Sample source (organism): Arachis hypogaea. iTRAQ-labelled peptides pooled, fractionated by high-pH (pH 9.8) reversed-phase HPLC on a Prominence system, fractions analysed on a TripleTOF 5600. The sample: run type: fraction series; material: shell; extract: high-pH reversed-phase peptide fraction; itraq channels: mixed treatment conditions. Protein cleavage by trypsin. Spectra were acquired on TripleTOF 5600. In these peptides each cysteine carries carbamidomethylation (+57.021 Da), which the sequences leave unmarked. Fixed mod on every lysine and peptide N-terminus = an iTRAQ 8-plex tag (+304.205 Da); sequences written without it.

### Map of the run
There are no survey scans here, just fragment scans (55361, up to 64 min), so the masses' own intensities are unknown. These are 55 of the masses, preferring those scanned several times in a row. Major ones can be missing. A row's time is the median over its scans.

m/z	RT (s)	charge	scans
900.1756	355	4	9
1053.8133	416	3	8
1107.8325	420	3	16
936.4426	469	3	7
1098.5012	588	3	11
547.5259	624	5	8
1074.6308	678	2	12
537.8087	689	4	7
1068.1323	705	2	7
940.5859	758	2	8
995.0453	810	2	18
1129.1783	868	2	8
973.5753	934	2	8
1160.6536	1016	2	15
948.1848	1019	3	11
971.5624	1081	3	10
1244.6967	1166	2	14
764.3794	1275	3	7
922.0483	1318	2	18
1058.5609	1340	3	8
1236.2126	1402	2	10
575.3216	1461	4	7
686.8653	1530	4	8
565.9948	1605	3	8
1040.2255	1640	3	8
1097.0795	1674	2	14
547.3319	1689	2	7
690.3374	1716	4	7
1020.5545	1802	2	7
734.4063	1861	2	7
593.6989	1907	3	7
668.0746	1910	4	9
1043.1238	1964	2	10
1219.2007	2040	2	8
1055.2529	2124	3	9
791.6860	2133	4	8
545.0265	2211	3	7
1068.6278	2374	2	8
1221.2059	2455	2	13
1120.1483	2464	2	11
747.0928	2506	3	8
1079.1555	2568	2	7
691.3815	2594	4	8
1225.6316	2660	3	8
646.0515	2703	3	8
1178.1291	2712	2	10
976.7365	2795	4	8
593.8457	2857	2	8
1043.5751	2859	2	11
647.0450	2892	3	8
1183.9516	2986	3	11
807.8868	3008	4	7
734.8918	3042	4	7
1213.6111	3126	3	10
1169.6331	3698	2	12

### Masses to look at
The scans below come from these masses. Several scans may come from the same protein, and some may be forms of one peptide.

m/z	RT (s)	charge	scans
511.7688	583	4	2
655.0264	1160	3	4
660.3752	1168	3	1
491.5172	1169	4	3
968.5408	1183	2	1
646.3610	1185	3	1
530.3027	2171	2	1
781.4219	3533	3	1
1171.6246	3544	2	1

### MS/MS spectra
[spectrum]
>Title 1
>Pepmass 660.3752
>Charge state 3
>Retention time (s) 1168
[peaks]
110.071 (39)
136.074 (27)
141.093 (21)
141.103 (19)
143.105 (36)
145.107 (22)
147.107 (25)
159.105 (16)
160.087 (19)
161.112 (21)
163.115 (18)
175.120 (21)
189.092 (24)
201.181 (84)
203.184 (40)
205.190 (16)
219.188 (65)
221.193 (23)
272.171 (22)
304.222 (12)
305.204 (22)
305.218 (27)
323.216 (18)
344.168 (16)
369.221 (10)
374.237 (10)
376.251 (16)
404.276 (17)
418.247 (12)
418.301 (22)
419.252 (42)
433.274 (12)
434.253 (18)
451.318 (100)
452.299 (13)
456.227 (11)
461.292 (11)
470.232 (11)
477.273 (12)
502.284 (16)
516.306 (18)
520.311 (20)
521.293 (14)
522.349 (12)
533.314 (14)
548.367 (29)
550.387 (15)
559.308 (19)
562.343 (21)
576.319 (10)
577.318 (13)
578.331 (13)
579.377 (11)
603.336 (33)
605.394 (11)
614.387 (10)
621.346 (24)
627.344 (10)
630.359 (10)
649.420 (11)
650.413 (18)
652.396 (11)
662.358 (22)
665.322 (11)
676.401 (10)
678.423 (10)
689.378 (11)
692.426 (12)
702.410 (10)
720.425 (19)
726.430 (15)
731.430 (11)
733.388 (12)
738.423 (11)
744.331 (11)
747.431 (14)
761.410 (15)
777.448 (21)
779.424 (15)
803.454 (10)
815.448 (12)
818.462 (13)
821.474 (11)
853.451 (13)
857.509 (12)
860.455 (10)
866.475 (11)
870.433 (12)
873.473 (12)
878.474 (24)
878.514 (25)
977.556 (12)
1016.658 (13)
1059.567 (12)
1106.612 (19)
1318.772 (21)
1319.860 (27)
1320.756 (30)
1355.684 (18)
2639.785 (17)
Candidate: NTTVTGVEM(ox)FQK
Match confidence: firm, 99%
From: Elongation factor Tu (Ahy_B03g068713, A0A445AB33)
What each peak is: b1 at 419.252, y1 at 451.318, b2-H2O at 502.284, b2 at 520.311, y2-NH3 at 562.343, y2 at 579.377, b3-H2O at 603.336, b3 at 621.346, a4 at 692.426, b4-H2O at 702.410, b4 at 720.425, b5-H2O at 803.454, b5 at 821.474, y4 at 873.473, b6 at 878.474, b7 at 977.556, b8 at 1106.612

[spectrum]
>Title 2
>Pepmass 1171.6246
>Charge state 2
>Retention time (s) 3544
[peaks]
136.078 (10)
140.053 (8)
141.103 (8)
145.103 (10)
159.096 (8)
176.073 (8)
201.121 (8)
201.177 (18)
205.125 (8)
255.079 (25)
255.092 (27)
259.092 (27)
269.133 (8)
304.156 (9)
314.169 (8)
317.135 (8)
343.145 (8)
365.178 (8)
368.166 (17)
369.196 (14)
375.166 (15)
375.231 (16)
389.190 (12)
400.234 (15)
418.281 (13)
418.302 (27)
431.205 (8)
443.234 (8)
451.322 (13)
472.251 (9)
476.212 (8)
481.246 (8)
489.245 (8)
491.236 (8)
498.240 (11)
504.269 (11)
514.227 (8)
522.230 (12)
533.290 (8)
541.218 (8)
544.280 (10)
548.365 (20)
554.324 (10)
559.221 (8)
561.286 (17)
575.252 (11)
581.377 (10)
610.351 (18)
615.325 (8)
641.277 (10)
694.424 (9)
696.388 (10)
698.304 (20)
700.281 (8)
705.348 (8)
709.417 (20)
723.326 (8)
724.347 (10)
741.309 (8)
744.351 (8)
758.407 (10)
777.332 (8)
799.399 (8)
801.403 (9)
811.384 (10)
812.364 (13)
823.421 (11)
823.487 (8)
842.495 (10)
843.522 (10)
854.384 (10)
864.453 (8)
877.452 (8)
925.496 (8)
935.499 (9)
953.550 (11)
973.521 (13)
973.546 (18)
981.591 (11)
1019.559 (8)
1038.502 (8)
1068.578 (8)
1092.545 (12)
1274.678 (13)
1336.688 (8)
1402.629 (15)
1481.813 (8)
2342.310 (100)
Candidate: IYQLMDSVDSYIPIPQR
Match confidence: good, 90%
From: Elongation factor Tu (Ahy_B03g068713, A0A445AB33)
What each peak is: Y immonium at 136.078, y3 at 400.234, b1 at 418.302, b3 at 709.417, b5 at 953.550, y8 at 973.546, b6 at 1068.578, y11 at 1274.678

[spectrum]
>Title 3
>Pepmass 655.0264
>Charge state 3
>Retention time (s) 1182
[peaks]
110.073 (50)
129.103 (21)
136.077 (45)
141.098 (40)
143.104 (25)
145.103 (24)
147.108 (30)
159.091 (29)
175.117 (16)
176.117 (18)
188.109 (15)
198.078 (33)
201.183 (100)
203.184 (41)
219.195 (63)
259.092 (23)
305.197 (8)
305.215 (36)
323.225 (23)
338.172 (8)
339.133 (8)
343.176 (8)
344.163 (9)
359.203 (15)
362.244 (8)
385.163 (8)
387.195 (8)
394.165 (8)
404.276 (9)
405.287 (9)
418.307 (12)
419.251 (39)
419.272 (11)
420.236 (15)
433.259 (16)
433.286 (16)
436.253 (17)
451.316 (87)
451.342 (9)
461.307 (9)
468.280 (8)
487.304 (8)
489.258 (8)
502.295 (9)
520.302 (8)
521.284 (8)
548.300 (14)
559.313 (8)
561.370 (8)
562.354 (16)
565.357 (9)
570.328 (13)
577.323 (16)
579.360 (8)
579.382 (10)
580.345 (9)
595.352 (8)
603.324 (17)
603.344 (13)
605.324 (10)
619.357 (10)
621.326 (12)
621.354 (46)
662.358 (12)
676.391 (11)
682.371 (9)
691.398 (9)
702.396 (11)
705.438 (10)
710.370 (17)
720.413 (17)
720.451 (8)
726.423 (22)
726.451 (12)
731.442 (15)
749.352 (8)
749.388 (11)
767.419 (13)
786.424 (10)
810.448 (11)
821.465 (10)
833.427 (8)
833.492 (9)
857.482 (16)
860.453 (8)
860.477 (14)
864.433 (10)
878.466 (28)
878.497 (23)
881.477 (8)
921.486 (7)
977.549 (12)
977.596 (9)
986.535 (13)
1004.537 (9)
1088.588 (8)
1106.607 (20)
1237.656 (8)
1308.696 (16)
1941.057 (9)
Relative to scan 1, the neutral mass is about 16.05 Da lighter. Shared peaks include that scan's b2, b3, b4, b5, b7, b8, y1 and y2.
Candidate: NTTVTGVEMFQK
Match confidence: firm, 99%
From: Elongation factor Tu (Ahy_B03g068713, A0A445AB33)
What each peak is: whole tag at 305.215, b1 at 419.251, y1 at 451.316, b2-H2O at 502.295, b2 at 520.302, y2-H2O at 561.370, y2-NH3 at 562.354, y2 at 579.382, b3-H2O at 603.344, b3 at 621.354, b4-H2O at 702.396, b4 at 720.413, y3 at 726.451, b5 at 821.465, y4 at 857.482, b6-H2O at 860.477, b6 at 878.497, b7 at 977.549, y5 at 986.535, b8-H2O at 1088.588, b8 at 1106.607, b9 at 1237.656

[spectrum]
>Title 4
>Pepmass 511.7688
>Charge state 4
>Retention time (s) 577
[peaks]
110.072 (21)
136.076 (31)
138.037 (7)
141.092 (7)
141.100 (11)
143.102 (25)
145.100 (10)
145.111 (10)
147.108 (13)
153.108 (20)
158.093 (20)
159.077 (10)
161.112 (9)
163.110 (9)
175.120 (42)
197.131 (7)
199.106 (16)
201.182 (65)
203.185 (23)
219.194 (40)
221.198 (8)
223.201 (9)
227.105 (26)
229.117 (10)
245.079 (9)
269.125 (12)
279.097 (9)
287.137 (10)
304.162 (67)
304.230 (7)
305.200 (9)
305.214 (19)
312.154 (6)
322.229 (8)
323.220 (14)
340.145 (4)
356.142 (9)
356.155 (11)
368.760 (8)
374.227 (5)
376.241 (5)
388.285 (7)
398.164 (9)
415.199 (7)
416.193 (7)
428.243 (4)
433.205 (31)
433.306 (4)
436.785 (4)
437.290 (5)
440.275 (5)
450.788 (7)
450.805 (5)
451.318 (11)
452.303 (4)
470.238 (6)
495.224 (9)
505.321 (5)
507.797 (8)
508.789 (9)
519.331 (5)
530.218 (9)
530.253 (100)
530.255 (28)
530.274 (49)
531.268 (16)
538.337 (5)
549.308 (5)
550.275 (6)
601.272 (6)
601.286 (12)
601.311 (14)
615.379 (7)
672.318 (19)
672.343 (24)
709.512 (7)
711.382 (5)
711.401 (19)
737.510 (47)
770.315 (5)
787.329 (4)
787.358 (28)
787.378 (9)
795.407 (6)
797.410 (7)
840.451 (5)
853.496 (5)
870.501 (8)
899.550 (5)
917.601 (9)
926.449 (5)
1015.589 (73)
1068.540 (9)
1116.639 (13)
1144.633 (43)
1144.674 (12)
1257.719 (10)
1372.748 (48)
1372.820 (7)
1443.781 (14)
Candidate: KYDEIDAAPEER
Match confidence: firm, 99%
From: Elongation factor Tu (Ahy_B03g068713, A0A445AB33)
What each peak is: Y immonium at 136.076, y1-NH3 at 158.093, y1 at 175.120, y2-NH3 at 287.137, y2 at 304.162, whole tag at 305.214, int PEE at 356.142, y3-H2O at 415.199, y3 at 433.205, b2 2+ at 450.788, y4 at 530.255, y5 at 601.286, y6 at 672.343, a1 at 709.512, b1 at 737.510, y7-NH3 at 770.315, y7 at 787.358, b3 at 1015.589, a4 at 1116.639, b4 at 1144.633, b5 at 1257.719, b6 at 1372.748, b7 at 1443.781

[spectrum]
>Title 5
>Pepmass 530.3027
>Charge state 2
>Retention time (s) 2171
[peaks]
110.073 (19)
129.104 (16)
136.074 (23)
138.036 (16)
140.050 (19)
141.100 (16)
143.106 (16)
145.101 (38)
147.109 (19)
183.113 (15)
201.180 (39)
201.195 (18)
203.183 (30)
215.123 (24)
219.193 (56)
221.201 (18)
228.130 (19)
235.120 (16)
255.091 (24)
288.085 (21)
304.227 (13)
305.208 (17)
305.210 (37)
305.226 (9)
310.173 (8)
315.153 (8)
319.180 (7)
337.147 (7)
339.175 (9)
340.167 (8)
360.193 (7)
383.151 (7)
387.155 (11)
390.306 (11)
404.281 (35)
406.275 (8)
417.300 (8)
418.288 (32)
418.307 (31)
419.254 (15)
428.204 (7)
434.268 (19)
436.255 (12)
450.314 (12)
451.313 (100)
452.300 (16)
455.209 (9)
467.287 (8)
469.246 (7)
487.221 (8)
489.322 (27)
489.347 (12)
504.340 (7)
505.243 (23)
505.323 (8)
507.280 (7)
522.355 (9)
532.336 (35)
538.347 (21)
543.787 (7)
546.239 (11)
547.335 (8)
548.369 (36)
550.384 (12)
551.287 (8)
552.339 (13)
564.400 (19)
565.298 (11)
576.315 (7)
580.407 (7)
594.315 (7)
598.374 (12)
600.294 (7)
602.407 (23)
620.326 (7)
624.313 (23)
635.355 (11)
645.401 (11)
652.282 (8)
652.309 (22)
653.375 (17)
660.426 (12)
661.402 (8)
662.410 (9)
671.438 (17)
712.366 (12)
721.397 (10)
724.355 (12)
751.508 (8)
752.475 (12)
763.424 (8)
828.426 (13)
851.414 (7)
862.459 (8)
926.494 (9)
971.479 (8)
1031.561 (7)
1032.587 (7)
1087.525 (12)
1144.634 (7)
Candidate: no peptide assigned

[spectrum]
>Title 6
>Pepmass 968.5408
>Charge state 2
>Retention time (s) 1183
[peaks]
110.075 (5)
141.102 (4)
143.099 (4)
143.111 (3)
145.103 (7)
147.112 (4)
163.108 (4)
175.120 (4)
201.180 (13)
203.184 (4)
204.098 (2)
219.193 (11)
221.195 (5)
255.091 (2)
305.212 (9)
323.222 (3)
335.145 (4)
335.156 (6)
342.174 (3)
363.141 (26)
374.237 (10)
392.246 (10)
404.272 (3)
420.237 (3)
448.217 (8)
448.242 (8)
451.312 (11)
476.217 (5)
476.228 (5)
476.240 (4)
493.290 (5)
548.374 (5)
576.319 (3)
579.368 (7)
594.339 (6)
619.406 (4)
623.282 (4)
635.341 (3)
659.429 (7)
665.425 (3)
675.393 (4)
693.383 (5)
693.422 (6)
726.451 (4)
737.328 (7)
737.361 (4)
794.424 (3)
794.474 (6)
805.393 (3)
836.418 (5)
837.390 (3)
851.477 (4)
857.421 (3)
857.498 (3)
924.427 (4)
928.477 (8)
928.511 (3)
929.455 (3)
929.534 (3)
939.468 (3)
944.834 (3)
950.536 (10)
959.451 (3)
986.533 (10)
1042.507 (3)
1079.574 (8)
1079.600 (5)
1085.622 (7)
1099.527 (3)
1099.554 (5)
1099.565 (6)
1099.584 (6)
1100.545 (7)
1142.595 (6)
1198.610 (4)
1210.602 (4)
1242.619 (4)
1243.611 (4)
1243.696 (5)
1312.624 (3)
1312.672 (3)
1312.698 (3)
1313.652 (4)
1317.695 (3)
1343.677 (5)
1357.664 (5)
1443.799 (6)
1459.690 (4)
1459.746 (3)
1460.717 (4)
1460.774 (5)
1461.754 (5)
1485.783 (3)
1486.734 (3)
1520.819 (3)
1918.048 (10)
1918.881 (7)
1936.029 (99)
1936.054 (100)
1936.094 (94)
Candidate: STTVTGVEMFQK
Match confidence: good, 90%
From: a variant or close relative of Elongation factor Tu (Ahy_B03g068713, A0A445AB33)
What each peak is: whole tag at 305.212, b1 at 392.246, y1 at 451.312, b2 at 493.290, b3-H2O at 576.319, y2 at 579.368, b3 at 594.339, b4-H2O at 675.393, y3 at 726.451, b6 at 851.477, y4 at 857.498, b7 at 950.536, y5 at 986.533, b8 at 1079.600, y10 at 1443.799, b11 at 1485.783

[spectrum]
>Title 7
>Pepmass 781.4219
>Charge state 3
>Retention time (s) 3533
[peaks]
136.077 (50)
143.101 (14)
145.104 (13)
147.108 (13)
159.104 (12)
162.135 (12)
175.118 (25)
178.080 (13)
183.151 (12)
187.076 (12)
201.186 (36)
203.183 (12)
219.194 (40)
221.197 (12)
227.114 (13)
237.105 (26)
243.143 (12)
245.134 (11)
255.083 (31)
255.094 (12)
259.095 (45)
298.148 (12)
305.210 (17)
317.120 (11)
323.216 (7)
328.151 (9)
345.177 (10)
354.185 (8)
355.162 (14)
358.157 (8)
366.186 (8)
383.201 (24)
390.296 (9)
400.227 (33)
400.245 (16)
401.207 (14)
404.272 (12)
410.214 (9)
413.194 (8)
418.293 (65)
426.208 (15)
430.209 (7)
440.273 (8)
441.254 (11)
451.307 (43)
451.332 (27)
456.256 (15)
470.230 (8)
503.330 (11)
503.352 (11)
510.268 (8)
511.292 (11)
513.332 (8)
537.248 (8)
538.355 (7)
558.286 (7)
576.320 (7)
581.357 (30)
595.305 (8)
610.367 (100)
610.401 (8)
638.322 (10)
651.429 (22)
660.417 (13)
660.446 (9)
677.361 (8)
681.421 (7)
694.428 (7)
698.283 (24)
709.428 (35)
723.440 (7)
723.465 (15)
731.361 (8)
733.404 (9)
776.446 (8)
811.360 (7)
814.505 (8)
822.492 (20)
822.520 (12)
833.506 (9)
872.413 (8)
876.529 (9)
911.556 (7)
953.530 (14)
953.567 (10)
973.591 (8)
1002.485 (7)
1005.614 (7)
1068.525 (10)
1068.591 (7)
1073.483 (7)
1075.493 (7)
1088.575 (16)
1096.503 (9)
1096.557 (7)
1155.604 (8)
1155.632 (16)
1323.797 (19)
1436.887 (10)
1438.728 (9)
Same neutral mass as scan 2, in a different charge state and at about the same time. The peaks in common include scan 2's b1, b3, b5, b6 and y3.
Candidate: IYQLMDSVDSYIPIPQR
Match confidence: firm, 99%
From: Elongation factor Tu (Ahy_B03g068713, A0A445AB33)
What each peak is: Y immonium at 136.077, y1 at 175.118, whole tag at 305.210, y3-NH3 at 383.201, a1 at 390.296, y3 at 400.227, b1 at 418.293, b2 at 581.357, y5 at 610.367, a3 at 681.421, b3 at 709.428, y6 at 723.440, b4 at 822.492, b5 at 953.530, b6 at 1068.591, y9 at 1088.575, b7 at 1155.604, b10-H2O at 1438.728

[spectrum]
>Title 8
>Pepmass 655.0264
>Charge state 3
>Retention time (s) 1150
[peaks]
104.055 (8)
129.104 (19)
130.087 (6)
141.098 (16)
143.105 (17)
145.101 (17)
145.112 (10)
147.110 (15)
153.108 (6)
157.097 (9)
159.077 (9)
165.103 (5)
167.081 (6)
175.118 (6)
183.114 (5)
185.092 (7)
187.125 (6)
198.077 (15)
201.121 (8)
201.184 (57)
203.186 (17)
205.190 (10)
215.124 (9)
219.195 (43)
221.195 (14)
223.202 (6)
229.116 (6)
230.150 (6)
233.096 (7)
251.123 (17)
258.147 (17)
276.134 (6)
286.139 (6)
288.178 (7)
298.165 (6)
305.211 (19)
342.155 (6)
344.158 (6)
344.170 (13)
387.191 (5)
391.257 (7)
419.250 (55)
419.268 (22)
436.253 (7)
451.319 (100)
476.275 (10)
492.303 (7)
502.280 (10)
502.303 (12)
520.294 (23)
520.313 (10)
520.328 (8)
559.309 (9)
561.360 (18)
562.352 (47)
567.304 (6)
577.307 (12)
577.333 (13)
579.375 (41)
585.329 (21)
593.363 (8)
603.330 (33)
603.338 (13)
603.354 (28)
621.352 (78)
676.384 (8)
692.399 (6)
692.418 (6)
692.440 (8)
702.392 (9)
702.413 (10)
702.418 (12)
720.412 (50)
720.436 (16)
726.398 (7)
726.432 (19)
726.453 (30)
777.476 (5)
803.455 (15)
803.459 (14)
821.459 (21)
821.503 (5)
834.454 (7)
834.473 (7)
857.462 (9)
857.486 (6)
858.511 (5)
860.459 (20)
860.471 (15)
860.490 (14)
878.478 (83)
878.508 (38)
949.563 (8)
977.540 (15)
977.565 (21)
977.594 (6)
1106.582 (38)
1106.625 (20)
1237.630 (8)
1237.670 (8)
Same precursor as scan 3. Recurring here: scan 3's b5, b6, b7, b9, y1, y2, y3 and y4.
Candidate: NTTVTGVEMFQK
Match confidence: firm, 99%
From: Elongation factor Tu (Ahy_B03g068713, A0A445AB33)
What each peak is: M immonium at 104.055, int GV at 157.097, int TG at 159.077, int TV at 201.121, int VE at 229.116, int FQ at 276.134, int GVE at 286.139, whole tag at 305.211, a1 at 391.257, b1 at 419.250, y1 at 451.319, a2 at 492.303, b2-H2O at 502.303, b2 at 520.294, y2-H2O at 561.360, y2-NH3 at 562.352, y2 at 579.375, a3 at 593.363, b3-H2O at 603.338, b3 at 621.352, a4 at 692.418, b4-H2O at 702.413, b4 at 720.412, y3 at 726.453, b5-H2O at 803.455, b5 at 821.459, y4 at 857.486, b6-H2O at 860.471, b6 at 878.478, b7 at 977.565, b8 at 1106.582, b9 at 1237.630

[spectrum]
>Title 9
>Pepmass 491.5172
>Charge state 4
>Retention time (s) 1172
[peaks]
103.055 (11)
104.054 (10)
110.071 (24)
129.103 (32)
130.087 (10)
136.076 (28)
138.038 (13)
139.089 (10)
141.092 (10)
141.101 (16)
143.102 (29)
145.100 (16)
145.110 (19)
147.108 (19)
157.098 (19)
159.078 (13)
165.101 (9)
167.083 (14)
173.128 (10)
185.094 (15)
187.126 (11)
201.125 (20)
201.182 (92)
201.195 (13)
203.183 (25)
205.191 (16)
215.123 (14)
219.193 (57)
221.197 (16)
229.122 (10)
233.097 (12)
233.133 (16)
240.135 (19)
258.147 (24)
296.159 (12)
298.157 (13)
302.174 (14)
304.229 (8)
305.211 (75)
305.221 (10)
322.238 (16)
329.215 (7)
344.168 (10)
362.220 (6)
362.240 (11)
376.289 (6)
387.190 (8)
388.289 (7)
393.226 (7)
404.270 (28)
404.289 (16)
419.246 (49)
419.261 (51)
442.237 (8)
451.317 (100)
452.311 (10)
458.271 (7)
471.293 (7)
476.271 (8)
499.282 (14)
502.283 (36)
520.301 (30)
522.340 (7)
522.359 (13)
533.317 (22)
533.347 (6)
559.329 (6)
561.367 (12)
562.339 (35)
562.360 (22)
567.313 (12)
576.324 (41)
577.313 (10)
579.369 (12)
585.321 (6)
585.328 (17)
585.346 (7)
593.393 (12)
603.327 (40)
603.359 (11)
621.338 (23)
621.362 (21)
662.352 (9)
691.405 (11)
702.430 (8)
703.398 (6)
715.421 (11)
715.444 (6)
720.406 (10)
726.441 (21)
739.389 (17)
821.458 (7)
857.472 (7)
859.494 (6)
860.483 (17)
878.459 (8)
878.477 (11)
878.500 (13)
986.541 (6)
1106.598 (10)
The same neutral mass as scan 3, in a different charge state and at about the same time. Shared peaks include scan 3's b5, b6, b8, y1, y2, y3, y4 and y5.
Candidate: NTTVTGVEMFQK
Match confidence: firm, 99%
From: Elongation factor Tu (Ahy_B03g068713, A0A445AB33)
What each peak is: M immonium at 104.054, whole tag at 305.211, b1 at 419.261, y1 at 451.317, b2-H2O at 502.283, b2 at 520.301, y2-H2O at 561.367, y2-NH3 at 562.360, y2 at 579.369, b3 at 621.362, b4-NH3 at 703.398, b4 at 720.406, y3 at 726.441, b5 at 821.458, y4 at 857.472, b6-H2O at 860.483, b6 at 878.500, y5 at 986.541, b8 at 1106.598

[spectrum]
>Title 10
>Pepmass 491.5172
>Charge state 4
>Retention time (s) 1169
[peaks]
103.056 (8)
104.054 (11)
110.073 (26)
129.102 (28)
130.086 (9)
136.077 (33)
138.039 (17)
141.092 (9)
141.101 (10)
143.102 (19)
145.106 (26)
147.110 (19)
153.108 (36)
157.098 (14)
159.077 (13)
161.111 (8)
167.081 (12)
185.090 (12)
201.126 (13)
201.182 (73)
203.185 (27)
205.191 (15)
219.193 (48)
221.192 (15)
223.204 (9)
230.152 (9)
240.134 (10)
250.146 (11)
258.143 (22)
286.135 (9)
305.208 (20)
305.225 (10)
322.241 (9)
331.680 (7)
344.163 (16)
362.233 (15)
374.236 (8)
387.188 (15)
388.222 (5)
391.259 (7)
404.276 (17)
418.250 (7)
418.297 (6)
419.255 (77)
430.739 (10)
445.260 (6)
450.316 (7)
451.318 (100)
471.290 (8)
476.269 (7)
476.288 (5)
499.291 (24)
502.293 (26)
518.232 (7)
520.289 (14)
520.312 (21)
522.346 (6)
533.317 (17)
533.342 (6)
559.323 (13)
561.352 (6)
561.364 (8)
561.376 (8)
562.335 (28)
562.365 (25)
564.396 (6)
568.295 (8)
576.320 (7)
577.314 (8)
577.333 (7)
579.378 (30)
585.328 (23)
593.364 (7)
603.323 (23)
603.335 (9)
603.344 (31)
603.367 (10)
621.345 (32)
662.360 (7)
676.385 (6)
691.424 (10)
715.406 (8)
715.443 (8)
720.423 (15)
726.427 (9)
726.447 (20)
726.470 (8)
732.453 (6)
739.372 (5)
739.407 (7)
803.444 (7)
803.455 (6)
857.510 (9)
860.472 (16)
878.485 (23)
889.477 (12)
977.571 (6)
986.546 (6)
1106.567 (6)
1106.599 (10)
The same precursor as scan 9 and at about the same time. The peaks in common include that scan's b2, b4, b6, b8, y1, y2, y3 and y5.
Candidate: NTTVTGVEMFQK
Match confidence: firm, 99%
From: Elongation factor Tu (Ahy_B03g068713, A0A445AB33)
What each peak is: M immonium at 104.054, int VTG-H2O at 240.134, int VTG at 258.143, int TGVE at 387.188, a1 at 391.259, b1 at 419.255, y1 at 451.318, b2-H2O at 502.293, b2 at 520.312, y2-H2O at 561.364, y2 at 579.378, a3 at 593.364, b3-H2O at 603.344, b3 at 621.345, b4 at 720.423, y3 at 726.447, b5-H2O at 803.455, b6-H2O at 860.472, b6 at 878.485, b7 at 977.571, y5 at 986.546, b8 at 1106.599

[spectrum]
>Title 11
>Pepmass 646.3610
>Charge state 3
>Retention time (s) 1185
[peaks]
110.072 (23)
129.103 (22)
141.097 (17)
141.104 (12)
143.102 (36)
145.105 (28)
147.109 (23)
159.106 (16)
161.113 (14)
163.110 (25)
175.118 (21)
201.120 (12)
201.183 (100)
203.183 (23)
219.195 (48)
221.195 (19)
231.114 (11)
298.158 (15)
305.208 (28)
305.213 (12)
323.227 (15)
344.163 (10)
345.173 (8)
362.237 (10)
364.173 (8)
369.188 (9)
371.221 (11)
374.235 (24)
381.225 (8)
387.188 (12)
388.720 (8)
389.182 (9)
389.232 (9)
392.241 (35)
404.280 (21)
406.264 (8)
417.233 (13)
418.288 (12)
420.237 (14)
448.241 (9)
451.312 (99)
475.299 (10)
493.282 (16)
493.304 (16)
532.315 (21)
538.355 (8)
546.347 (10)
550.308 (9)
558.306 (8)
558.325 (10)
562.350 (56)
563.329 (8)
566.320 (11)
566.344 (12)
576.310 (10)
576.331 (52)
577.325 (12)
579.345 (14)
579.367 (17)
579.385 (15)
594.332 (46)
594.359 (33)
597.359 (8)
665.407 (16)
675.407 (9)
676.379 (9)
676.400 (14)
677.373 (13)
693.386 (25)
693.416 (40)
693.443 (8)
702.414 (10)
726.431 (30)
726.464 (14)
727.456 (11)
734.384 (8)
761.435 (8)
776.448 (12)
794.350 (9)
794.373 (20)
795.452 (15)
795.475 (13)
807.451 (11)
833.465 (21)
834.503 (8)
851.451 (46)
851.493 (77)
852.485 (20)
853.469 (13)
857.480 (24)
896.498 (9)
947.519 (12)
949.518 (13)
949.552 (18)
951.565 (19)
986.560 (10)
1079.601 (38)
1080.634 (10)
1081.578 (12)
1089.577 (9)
Candidate: STTVTGVEMFQK at M+1
Match confidence: firm, 99%
From: a variant or close relative of Elongation factor Tu (Ahy_B03g068713, A0A445AB33)
What each peak is: whole tag at 305.208, int TGVE at 387.188, b1 at 392.241, y1 at 451.312, b2 at 493.282, y2-NH3 at 562.350, a3 at 566.344, b3-H2O at 576.331, y2 at 579.385, b3 at 594.332, a4 at 665.407, b4-H2O at 675.407, b4 at 693.416, y3 at 726.431, b5-H2O at 776.448, b6-H2O at 833.465, b6 at 851.493, y4 at 857.480, b8 at 1079.601

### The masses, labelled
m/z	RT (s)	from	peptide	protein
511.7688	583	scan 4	KYDEIDAAPEER	Elongation factor Tu (A0A445AB33)
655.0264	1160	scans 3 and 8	NTTVTGVEMFQK	Elongation factor Tu (A0A445AB33)
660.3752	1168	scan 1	NTTVTGVEM(ox)FQK	Elongation factor Tu (A0A445AB33)
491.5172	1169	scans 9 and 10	NTTVTGVEMFQK	Elongation factor Tu (A0A445AB33)
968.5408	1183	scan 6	STTVTGVEMFQK	a variant or close relative of Elongation factor Tu (A0A445AB33)
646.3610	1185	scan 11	STTVTGVEMFQK at M+1	a variant or close relative of Elongation factor Tu (A0A445AB33)
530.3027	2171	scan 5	unknown	-
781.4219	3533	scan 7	IYQLMDSVDSYIPIPQR	Elongation factor Tu (A0A445AB33)
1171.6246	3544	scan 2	IYQLMDSVDSYIPIPQR	Elongation factor Tu (A0A445AB33)

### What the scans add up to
- Scans 1, 2, 3, 4, 6, 7, 8, 9, 10 and 11: 4 peptides of Elongation factor Tu (Ahy_B03g068713, A0A445AB33) or of its close relatives.